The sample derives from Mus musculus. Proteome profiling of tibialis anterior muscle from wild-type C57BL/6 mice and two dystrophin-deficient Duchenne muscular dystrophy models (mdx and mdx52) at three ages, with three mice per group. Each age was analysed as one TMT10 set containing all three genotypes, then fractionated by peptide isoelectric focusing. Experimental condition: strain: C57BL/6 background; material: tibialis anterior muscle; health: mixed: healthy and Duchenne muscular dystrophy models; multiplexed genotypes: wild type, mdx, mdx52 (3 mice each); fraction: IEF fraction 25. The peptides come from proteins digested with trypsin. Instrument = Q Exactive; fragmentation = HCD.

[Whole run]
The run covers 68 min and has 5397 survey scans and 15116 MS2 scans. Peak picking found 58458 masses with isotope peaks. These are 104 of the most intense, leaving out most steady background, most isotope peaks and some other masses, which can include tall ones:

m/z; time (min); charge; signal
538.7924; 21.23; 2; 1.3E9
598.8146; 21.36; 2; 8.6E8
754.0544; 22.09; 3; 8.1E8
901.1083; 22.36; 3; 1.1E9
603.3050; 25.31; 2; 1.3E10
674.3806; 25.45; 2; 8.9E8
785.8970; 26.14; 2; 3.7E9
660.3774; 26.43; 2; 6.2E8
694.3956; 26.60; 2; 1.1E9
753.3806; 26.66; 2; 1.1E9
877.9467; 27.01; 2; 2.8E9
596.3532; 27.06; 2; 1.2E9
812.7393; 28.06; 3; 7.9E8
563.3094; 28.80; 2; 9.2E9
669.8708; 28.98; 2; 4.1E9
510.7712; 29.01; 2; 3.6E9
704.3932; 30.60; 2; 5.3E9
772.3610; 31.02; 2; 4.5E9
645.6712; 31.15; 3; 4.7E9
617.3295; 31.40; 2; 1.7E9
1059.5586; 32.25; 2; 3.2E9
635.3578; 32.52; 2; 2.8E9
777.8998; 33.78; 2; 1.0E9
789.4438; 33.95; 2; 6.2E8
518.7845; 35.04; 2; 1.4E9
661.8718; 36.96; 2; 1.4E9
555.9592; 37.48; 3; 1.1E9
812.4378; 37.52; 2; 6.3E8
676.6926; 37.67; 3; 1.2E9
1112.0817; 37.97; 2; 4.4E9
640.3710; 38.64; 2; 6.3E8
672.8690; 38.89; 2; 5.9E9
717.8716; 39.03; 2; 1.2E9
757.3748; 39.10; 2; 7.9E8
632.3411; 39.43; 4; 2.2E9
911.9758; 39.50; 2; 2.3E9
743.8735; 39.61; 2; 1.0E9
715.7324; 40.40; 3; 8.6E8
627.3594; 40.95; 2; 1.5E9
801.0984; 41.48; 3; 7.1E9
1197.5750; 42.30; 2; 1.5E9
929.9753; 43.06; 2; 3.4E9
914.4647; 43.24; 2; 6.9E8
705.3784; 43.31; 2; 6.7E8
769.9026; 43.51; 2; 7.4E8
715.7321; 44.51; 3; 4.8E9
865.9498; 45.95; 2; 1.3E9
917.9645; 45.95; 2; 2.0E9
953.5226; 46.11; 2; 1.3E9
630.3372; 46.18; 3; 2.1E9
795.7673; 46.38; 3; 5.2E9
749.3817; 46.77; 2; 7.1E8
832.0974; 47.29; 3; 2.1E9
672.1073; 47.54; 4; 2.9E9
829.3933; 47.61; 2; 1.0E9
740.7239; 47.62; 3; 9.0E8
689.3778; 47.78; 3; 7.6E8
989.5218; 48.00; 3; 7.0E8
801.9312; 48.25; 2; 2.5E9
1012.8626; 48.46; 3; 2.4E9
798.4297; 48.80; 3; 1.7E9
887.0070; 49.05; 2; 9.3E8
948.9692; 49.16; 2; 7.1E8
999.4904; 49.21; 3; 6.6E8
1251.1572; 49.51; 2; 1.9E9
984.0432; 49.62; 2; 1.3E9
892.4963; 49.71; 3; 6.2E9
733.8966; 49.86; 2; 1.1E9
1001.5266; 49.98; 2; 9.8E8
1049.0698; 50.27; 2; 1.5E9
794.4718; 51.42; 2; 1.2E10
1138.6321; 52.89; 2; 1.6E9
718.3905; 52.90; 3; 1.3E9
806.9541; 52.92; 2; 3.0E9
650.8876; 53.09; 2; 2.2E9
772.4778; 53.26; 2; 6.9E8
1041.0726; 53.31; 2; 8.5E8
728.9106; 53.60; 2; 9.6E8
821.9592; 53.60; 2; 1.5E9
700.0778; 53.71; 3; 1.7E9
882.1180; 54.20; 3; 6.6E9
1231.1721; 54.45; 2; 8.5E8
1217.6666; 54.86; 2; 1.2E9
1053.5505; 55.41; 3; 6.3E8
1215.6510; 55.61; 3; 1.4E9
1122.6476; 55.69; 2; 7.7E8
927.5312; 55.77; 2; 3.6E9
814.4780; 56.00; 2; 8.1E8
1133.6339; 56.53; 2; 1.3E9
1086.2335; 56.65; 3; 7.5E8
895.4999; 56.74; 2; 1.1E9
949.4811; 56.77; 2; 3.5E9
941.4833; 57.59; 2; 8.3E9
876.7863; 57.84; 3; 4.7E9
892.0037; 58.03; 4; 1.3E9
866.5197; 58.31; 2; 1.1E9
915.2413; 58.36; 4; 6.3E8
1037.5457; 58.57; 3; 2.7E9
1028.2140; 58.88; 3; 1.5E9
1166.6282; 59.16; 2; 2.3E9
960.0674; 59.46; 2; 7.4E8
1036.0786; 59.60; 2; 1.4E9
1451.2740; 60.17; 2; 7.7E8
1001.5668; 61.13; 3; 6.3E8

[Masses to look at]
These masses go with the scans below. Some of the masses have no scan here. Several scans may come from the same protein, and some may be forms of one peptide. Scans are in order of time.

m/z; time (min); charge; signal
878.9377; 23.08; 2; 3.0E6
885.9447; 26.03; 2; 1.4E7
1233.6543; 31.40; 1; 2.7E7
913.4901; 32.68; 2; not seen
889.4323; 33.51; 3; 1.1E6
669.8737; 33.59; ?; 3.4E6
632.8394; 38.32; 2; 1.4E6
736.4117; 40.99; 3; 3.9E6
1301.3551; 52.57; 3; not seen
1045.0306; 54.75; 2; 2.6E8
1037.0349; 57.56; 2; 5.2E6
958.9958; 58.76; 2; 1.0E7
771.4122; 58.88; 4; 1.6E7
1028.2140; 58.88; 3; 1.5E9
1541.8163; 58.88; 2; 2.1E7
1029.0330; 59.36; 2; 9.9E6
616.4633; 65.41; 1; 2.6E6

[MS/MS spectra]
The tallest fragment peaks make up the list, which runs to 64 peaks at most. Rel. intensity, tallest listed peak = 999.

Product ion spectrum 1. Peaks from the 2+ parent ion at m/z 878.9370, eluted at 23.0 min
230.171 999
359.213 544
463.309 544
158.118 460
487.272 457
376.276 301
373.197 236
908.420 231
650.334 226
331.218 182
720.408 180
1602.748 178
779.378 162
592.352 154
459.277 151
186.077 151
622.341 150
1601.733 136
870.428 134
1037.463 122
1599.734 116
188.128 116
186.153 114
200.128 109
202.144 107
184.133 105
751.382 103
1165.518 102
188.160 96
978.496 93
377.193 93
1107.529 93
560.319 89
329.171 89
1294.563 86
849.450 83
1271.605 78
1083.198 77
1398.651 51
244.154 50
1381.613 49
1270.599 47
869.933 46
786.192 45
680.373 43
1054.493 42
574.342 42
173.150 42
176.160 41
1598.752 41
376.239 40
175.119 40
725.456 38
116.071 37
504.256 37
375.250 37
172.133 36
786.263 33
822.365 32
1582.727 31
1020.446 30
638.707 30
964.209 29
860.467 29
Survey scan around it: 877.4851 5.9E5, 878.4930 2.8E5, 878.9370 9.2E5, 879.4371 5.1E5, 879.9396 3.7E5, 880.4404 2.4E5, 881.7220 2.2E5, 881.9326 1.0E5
Plausible peptides:
  [+229.1629]-EQYEEEQESK[+229.1629]: near certain
From: Myosin-2 (Myh2, G3UW82)
Ion assignments:
376.276,y1
463.309,y2
592.352,y3
720.408,y4
849.450,y5
978.496,y6
1107.529,y7
1270.599,y8
1398.651,y9
359.213,b1
487.272,b2
650.334,b3
779.378,b4
908.420,b5
1037.463,b6
1165.518,b7
1294.563,b8
574.342,y3-18
1020.446,b6-17
331.218,a1
459.277,a2
622.341,a3
751.382,a4
869.933,p-18^2
870.428,p-17^2
230.171,whole tag

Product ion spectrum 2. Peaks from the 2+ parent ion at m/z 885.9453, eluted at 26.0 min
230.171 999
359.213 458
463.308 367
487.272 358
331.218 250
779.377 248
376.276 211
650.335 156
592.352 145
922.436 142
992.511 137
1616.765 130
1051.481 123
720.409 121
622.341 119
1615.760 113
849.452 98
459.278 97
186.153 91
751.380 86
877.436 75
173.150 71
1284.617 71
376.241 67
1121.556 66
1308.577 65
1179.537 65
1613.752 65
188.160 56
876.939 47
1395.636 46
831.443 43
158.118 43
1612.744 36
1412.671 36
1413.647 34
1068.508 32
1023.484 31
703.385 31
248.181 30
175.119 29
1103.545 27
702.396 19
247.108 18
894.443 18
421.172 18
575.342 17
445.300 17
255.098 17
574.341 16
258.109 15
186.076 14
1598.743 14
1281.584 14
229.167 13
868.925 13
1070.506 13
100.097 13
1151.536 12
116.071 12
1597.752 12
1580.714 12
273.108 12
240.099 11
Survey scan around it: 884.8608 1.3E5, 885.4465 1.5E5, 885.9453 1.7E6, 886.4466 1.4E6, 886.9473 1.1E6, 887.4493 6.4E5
Relative to scan 1, the neutral mass is about 14.02 Da heavier. The peaks in common include that scan's b2, b3, b4, y1, y2, y3, y4 and y5. Moved by the same mass: scan 1's b5 to 922.436, b6 to 1051.481, b7 to 1179.537, b8 to 1308.577, y6 to 992.511.
Plausible peptides:
  [+229.1629]-EQYEE[+14.0157]EQESK[+229.1629]: very likely
From: Myosin-2 (Myh2, G3UW82)
Ion assignments:
376.276,y1
463.308,y2
592.352,y3
720.409,y4
849.452,y5
992.511,y6
1121.556,y7
1284.617,y8
1412.671,y9
359.213,b1
487.272,b2
650.335,b3
779.377,b4
922.436,b5
1051.481,b6
1179.537,b7
1308.577,b8
445.300,y2-18
574.341,y3-18
702.396,y4-18
703.385,y4-17
831.443,y5-18
1103.545,y7-18
331.218,a1
459.278,a2
622.341,a3
751.380,a4
894.443,a5
1023.484,a6
1151.536,a7
876.939,p-18^2
877.436,p-17^2
240.099,int(EQ-18)
255.098,int(EE[+14.0157]-18)
258.109,int(EQ)
273.108,int(EE[+14.0157])
421.172,int(QYE)
230.171,whole tag

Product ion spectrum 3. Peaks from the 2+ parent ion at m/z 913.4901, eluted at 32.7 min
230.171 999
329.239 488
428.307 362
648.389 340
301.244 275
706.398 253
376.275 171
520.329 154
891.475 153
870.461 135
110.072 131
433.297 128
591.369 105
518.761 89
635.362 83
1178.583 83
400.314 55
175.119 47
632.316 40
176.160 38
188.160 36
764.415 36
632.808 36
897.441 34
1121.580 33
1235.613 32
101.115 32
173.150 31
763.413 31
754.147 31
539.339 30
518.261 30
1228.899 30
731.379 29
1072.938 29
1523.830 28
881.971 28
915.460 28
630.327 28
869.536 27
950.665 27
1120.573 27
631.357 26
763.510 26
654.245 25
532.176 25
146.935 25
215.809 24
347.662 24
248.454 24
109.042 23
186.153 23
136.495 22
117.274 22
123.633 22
Plausible peptides:
  [+229.1629]-VVYDTQGADGASGK[+229.1629]: near certain
From: Ras-related protein Rab-27B (Rab27b, Q99P58)
Ion assignments:
376.275,y1
433.297,y2
520.329,y3
648.389,y5
763.413,y6
891.475,y8
1120.573,y10
329.239,b1
428.307,b2
591.369,b3
706.398,b4
1178.583,b9
1235.613,b10
631.357,y5-17
301.244,a1
400.314,a2
230.171,whole tag
1121.580,y10 13C

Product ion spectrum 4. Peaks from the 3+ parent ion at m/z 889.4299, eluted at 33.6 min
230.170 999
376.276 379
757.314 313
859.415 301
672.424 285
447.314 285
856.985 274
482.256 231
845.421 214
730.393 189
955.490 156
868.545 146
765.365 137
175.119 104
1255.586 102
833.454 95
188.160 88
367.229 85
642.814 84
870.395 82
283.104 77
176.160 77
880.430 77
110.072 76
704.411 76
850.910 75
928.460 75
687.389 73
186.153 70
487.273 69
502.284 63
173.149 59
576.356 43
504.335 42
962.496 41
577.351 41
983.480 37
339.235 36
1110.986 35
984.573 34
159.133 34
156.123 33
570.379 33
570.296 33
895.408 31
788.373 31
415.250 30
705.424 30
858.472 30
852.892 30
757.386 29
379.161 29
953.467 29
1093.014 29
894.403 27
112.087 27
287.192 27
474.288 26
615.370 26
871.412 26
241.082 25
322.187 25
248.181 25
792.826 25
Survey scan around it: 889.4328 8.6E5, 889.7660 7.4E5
Plausible peptides:
  [+229.1629]-HDC[+57.0215]DLLREQYEEEQESK[+229.1629]: very likely
From: Myosin-2 (Myh2, G3UW82)
Ion assignments:
376.276,y1
955.490,y13^2
1093.014,y15^2
367.229,b1
482.256,b2
757.314,b4
379.161,b4^2
870.395,b5
983.480,b6
570.296,b7^2
339.235,a1
110.072,imm(H)
112.087,imm(R-17)
230.170,whole tag

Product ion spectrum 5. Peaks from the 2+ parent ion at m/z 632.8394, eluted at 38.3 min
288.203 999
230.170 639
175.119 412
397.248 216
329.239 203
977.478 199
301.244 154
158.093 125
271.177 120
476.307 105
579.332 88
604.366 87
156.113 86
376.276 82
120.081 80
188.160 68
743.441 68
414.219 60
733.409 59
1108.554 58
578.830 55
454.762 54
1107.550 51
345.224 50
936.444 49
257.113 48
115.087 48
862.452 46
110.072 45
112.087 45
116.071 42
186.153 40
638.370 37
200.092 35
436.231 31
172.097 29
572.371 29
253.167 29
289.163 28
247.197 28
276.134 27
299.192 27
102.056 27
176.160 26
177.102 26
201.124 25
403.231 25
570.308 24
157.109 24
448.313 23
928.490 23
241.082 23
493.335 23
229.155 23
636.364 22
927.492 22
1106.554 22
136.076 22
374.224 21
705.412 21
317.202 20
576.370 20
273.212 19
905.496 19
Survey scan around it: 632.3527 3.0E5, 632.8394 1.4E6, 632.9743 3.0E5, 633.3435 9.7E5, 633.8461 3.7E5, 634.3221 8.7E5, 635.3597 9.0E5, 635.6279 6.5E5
Plausible peptides:
  [+229.1629]-VFQEEDLR: near certain
From: Exportin-4 (Xpo4, Q9ESJ0)
Ion assignments:
175.119,y1
288.203,y2
403.231,y3
936.444,y7
329.239,b1
476.307,b2
604.366,b3
733.409,b4
862.452,b5
977.478,b6
157.109,y1-18
158.093,y1-17
271.177,y2-17
301.244,a1
448.313,a2
576.370,a3
705.412,a4
276.134,int(FQ)
102.056,imm(E)
112.087,imm(R-17)
120.081,imm(F)
230.170,whole tag

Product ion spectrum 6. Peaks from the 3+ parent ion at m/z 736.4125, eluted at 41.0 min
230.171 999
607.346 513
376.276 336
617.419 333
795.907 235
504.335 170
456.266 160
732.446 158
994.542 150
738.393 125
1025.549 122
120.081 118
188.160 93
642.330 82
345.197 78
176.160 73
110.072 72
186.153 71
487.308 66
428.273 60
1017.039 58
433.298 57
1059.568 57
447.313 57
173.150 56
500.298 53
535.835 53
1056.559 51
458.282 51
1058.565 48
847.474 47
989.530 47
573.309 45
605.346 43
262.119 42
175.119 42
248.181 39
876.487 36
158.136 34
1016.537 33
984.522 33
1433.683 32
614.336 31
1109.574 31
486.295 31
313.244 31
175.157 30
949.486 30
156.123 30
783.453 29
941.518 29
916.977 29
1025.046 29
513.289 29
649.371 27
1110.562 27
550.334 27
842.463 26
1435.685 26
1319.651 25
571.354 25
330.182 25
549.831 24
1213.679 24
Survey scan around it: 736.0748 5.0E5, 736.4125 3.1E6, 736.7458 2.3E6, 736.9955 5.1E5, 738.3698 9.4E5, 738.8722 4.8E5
Plausible peptides:
  [+229.1629]-PEGEK[+229.1629]VDFDDIQK[+229.1629]: near certain
From: Troponin T, fast skeletal muscle (Tnnt3, Q9QZ47)
Ion assignments:
376.276,y1
504.335,y2
617.419,y3
732.446,y4
847.474,y5
994.542,y6
1109.574,y7
783.453,y9^2
876.487,y11^2
456.266,b2
513.289,b3
642.330,b4
500.298,b5^2
549.831,b6^2
1213.679,b7
607.346,b7^2
738.393,b9^2
795.907,b10^2
487.308,y2-17
428.273,a2
614.336,a4
120.081,imm(F)
230.171,whole tag
550.334,b6^2 13C

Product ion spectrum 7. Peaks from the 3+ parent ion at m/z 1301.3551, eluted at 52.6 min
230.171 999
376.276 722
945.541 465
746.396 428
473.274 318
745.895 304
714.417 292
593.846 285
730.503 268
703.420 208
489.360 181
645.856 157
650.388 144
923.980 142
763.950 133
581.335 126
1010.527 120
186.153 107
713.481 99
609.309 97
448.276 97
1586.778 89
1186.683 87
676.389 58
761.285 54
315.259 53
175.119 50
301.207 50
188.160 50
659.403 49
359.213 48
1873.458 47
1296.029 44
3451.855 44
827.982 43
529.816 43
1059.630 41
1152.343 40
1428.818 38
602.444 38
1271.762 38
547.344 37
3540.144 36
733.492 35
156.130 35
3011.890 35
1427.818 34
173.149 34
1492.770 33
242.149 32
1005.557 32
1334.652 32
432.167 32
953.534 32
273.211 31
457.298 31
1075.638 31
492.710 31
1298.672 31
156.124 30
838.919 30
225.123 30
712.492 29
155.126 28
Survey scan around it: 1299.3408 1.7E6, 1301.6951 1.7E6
Plausible peptides:
  [+229.1629]-EK[+229.1629]NDLQLQVQ[+0.9840]AEAEGLADAEERC[+57.0215]DQLIK[+229.1629]: toss-up
  [+229.1629]-EK[+229.1629]NDLQLQVQAEAEGLADAEERC[+57.0215]DQLIK[+229.1629] picked at isotope +1: toss-up
The 1 Da shift has two readings: isotope or deamidation.
From: Myosin-2 (Myh2, G3UW82)
Ion assignments, assuming the first:
376.276,y1
489.360,y2
602.444,y3
730.503,y4
1005.557,y6
581.335,y7^2
645.856,y8^2
745.895,y10^2
923.980,y14^2
359.213,b1
945.541,b4
473.274,b4^2
529.816,b5^2
1186.683,b6
593.846,b6^2
650.388,b7^2
1427.818,b8
714.417,b8^2
763.950,b9^2
1586.778,b24^2
712.492,y4-18
713.481,y4-17
242.149,int(LQ)
432.167,int(RC[+57.0215]D)
230.171,whole tag
746.396,y10^2 13C
1428.818,b8 13C

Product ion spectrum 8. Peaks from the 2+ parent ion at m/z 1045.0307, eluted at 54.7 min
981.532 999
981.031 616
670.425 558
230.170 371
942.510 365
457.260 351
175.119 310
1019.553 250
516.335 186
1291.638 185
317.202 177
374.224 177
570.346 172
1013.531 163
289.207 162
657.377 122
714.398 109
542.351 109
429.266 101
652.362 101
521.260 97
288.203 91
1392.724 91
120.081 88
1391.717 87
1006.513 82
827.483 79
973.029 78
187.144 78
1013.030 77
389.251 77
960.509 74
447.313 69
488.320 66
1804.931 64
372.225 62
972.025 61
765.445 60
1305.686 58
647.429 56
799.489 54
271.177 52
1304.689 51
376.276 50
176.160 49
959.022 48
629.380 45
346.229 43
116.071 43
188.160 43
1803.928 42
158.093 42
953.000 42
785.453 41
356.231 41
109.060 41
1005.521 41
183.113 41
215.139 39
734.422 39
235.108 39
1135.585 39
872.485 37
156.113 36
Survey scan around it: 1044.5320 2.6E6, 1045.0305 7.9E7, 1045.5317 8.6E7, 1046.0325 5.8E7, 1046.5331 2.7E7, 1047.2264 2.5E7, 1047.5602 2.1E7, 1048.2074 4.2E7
Plausible peptides:
  [+229.1629]-SGM[+15.9949]ISGLDFSDVM[+15.9949]VTIR: near certain
From: Electrogenic aspartate/glutamate antiporter SLC25A12, mitochondrial (Slc25a12, Q8BH59)
Ion assignments:
175.119,y1
288.203,y2
389.251,y3
488.320,y4
734.422,y6
317.202,b1
374.224,b2
521.260,b3
1006.513,b8
158.093,y1-17
271.177,y2-17
372.225,y3-17
670.425,y6-64
785.453,y7-64
872.485,y8-64
1019.553,y9-64
1304.689,y12-64
1391.717,y13-64
457.260,b3-64
570.346,b4-64
657.377,b5-64
714.398,b6-64
827.483,b7-64
942.510,b8-64
1291.638,b11-64
289.207,a1
346.229,a2
1013.030,p-64^2
120.081,imm(F)
230.170,whole tag
1013.531,p-64^2 13C
1305.686,y12-64 13C
1392.724,y13-64 13C

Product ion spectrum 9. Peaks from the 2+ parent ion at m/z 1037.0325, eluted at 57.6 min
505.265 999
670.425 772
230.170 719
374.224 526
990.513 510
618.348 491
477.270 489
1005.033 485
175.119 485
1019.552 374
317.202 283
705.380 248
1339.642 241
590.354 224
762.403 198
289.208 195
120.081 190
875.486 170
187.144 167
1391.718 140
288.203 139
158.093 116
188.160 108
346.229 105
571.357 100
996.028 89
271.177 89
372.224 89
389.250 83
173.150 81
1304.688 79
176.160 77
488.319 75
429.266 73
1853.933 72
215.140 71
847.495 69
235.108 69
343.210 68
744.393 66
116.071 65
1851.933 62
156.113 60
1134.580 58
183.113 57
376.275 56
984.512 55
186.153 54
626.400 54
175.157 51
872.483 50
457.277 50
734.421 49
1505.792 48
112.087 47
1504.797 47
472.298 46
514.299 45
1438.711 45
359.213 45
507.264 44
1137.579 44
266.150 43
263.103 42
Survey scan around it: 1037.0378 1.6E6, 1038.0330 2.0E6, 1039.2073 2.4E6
Relative to scan 8, this peptide measures about 16.00 Da lighter. Shared peaks include scan 8's b1, b2, y1, y2, y3, y4 and y6. Shifted by that mass: scan 8's b3 to 505.265, b8 to 990.513.
Plausible peptides:
  [+229.1629]-SGMISGLDFSDVM[+15.9949]VTIR: near certain
From: Electrogenic aspartate/glutamate antiporter SLC25A12, mitochondrial (Slc25a12, Q8BH59)
Ion assignments:
175.119,y1
288.203,y2
389.250,y3
488.319,y4
734.421,y6
317.202,b1
374.224,b2
505.265,b3
618.348,b4
705.380,b5
762.403,b6
875.486,b7
990.513,b8
1137.579,b9
1339.642,b11
1438.711,b12
158.093,y1-17
271.177,y2-17
372.224,y3-17
571.357,y5-64
670.425,y6-64
872.483,y8-64
1019.552,y9-64
1134.580,y10-64
1304.688,y12-64
1391.718,y13-64
1504.797,y14-64
744.393,b6-18
289.208,a1
346.229,a2
477.270,a3
590.354,a4
847.495,a7
1005.033,p-64^2
187.144,int(TI-28)
215.140,int(TI)
235.108,int(FS)
263.103,int(DF)
112.087,imm(R-17)
120.081,imm(F)
230.170,whole tag
1505.792,y14-64 13C

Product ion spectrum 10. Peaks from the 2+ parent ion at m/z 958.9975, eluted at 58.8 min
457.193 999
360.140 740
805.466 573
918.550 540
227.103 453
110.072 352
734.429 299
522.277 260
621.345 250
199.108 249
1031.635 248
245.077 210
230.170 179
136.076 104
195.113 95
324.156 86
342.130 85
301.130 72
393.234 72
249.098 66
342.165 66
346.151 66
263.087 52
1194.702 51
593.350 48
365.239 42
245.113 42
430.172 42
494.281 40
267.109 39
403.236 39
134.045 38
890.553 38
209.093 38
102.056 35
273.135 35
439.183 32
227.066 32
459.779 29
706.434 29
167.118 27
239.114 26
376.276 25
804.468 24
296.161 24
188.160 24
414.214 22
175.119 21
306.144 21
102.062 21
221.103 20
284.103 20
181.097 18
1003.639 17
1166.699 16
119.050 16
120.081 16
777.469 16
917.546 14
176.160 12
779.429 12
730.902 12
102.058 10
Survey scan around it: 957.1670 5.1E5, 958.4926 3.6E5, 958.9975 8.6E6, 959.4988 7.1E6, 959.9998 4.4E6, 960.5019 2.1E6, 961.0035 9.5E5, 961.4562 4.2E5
Plausible peptides:
  [+229.1629]-YEVLALLYHEPPED: near certain
From: Calsequestrin-1 (Casq1, O09165)
Ion assignments:
134.045,y1
263.087,y2
360.140,y3
457.193,y4
393.234,b1
522.277,b2
621.345,b3
734.429,b4
805.466,b5
918.550,b6
1031.635,b7
1194.702,b8
730.902,b10^2
779.429,b11^2
245.077,y2-18
342.130,y3-18
439.183,y4-18
365.239,a1
494.281,a2
593.350,a3
706.434,a4
777.469,a5
890.553,a6
1003.639,a7
1166.699,a8
167.118,int(PP-28)
195.113,int(PP)
199.108,int(EP-28)
209.093,int(EP-18)
227.103,int(EP)
239.114,int(HE-28)
249.098,int(HE-18)
267.109,int(HE)
273.135,int(YH-28)
301.130,int(YH)
306.144,int(EPP-18)
324.156,int(EPP)
414.214,int(LYH)
430.172,int(YHE)
102.056,imm(E)
110.072,imm(H)
136.076,imm(Y)
230.170,whole tag

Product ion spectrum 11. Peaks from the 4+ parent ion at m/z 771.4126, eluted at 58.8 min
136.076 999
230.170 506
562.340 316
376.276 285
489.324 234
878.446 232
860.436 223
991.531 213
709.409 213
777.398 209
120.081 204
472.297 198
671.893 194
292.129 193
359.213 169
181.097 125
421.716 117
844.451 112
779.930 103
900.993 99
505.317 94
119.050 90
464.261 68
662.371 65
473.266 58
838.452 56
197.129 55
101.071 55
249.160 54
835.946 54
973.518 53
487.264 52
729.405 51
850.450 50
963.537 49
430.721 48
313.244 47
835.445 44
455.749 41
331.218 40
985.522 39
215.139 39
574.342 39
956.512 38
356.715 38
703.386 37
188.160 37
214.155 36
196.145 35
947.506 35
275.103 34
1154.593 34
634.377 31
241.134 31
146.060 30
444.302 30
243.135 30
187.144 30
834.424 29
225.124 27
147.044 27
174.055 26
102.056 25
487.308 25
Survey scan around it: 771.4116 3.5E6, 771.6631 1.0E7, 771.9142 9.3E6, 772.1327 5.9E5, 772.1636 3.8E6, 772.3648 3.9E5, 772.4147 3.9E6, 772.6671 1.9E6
Plausible peptides:
  [+229.1629]-ELW[+3.9949]DTLYQLETDK[+229.1629]FEFGEK[+229.1629]: very likely
From: Troponin T, fast skeletal muscle (Tnnt3, Q9QZ47)
Ion assignments:
376.276,y1
505.317,y2
562.340,y3
709.409,y4
838.452,y5
985.522,y6
671.893,y7^2
729.405,y8^2
779.930,y9^2
844.451,y10^2
900.993,y11^2
359.213,b1
472.297,b2
662.371,b3
777.398,b4
878.446,b5
991.531,b6
1154.593,b7
487.308,y2-18
835.445,y10-18^2
956.512,y12-17^2
860.436,b5-18
973.518,b6-18
331.218,a1
444.302,a2
634.377,a3
850.450,a5
963.537,a6
187.144,int(TL-28)
197.129,int(TL-18)
215.139,int(TL)
225.124,int(LE-18)
243.135,int(LE)
292.129,int(YQ)
574.342,int(TDK[+229.1629])
703.386,int(ETDK[+229.1629])
101.071,imm(Q)
102.056,imm(E)
120.081,imm(F)
136.076,imm(Y)
230.170,whole tag
835.946,y10-18^2 13C

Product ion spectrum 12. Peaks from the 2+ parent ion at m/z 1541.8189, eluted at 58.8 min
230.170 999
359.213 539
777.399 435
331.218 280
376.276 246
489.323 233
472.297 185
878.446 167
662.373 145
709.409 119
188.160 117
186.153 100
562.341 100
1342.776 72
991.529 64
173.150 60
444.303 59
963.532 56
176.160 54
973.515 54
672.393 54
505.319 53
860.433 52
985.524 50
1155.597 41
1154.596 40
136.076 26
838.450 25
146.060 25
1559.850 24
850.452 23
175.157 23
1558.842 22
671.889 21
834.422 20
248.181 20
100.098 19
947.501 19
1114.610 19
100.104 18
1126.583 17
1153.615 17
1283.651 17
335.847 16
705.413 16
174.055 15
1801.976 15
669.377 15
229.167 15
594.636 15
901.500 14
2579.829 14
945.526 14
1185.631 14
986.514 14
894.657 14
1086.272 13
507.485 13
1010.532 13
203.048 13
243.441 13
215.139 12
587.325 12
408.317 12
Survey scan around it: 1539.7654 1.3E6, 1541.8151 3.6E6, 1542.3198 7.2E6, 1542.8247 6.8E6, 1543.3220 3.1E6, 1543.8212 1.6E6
The same neutral mass as scan 11, at another charge and at about the same time. Recurring here: that scan's b6, b7, y1, y2, y3, y4, y5 and y6.
Plausible peptides:
  [+229.1629]-ELW[+3.9949]DTLYQLETDK[+229.1629]FEFGEK[+229.1629]: very likely
From: Troponin T, fast skeletal muscle (Tnnt3, Q9QZ47)
Ion assignments:
376.276,y1
505.319,y2
562.341,y3
709.409,y4
838.450,y5
985.524,y6
1342.776,y7
1558.842,y9
1153.615,y15^2
359.213,b1
472.297,b2
662.373,b3
777.399,b4
878.446,b5
991.529,b6
1154.596,b7
860.433,b5-18
973.515,b6-18
331.218,a1
444.303,a2
850.452,a5
963.532,a6
215.139,int(TL)
136.076,imm(Y)
230.170,whole tag
1155.597,b7 13C
1559.850,y9 13C

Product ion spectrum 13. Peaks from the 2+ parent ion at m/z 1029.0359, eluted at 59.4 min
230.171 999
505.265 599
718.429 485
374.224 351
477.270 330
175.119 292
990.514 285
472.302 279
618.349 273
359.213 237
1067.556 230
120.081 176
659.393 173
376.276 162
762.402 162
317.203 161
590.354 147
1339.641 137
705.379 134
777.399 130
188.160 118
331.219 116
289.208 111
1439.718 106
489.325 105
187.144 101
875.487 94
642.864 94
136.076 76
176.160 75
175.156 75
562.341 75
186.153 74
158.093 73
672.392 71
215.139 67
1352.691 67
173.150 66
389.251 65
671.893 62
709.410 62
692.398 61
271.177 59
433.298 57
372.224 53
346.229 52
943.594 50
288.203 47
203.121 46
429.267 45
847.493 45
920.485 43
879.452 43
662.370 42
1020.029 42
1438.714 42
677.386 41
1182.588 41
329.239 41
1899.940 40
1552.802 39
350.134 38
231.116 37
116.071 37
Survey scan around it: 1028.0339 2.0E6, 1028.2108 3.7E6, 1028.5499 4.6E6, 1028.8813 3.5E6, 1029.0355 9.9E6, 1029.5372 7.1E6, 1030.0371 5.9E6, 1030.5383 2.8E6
Compared with scan 9, this peptide measures about 15.99 Da lighter. Recurring here: scan 9's b6, b7, b8, b11, b12, y1, y2 and y3. Shifted by that mass: scan 9's y6 to 718.429.
Plausible peptides:
  [+229.1629]-SGMISGLDFSDVMVTIR: near certain
From: Electrogenic aspartate/glutamate antiporter SLC25A12, mitochondrial (Slc25a12, Q8BH59)
Ion assignments:
175.119,y1
288.203,y2
389.251,y3
718.429,y6
920.485,y8
1067.556,y9
1182.588,y10
1352.691,y12
1439.718,y13
1552.802,y14
317.203,b1
374.224,b2
505.265,b3
618.349,b4
705.379,b5
762.402,b6
875.487,b7
990.514,b8
1339.641,b11
1438.714,b12
158.093,y1-17
271.177,y2-17
372.224,y3-17
289.208,a1
346.229,a2
477.270,a3
590.354,a4
677.386,a5
847.493,a7
1020.029,p-18^2
187.144,int(TI-28)
203.121,int(VM-28)
215.139,int(TI)
231.116,int(VM)
350.134,int(DFS)
120.081,imm(F)
230.171,whole tag

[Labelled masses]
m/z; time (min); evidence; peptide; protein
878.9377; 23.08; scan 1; [+229.1629]-EQYEEEQESK[+229.1629]; Myh2
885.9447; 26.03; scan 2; [+229.1629]-EQYEE[+14.0157]EQESK[+229.1629]; Myh2
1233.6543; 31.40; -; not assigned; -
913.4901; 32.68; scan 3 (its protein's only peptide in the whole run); [+229.1629]-VVYDTQGADGASGK[+229.1629]; Rab27b (rests on one peptide)
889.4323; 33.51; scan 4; [+229.1629]-HDC[+57.0215]DLLREQYEEEQESK[+229.1629]; Myh2
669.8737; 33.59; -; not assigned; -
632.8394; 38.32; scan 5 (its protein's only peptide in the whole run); [+229.1629]-VFQEEDLR; Xpo4 (rests on one peptide)
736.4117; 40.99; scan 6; [+229.1629]-PEGEK[+229.1629]VDFDDIQK[+229.1629]; Tnnt3
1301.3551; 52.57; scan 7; [+229.1629]-EK[+229.1629]NDLQLQVQ[+0.9840]AEAEGLADAEERC[+57.0215]DQLIK[+229.1629] (uncertain); Myh2
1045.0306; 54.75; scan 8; [+229.1629]-SGM[+15.9949]ISGLDFSDVM[+15.9949]VTIR; Slc25a12
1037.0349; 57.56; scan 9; [+229.1629]-SGMISGLDFSDVM[+15.9949]VTIR; Slc25a12
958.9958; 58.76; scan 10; [+229.1629]-YEVLALLYHEPPED; Casq1
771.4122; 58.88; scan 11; [+229.1629]-ELW[+3.9949]DTLYQLETDK[+229.1629]FEFGEK[+229.1629]; Tnnt3
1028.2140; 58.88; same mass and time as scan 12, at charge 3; [+229.1629]-ELW[+3.9949]DTLYQLETDK[+229.1629]FEFGEK[+229.1629]; Tnnt3
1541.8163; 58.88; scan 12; [+229.1629]-ELW[+3.9949]DTLYQLETDK[+229.1629]FEFGEK[+229.1629]; Tnnt3
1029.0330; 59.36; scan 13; [+229.1629]-SGMISGLDFSDVMVTIR; Slc25a12
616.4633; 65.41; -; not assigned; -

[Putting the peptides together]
- Scans 1, 2, 4 and 7: 3 peptides of Myosin-2 (Myh2, G3UW82). These scans cover residues 890-917 and 1345-1361 of its 1942 residues.
- Scans 6, 11 and 12: 2 peptides of Troponin T, fast skeletal muscle (Tnnt3, Q9QZ47). These scans cover residues 63-75 and 216-234 of its 272 residues.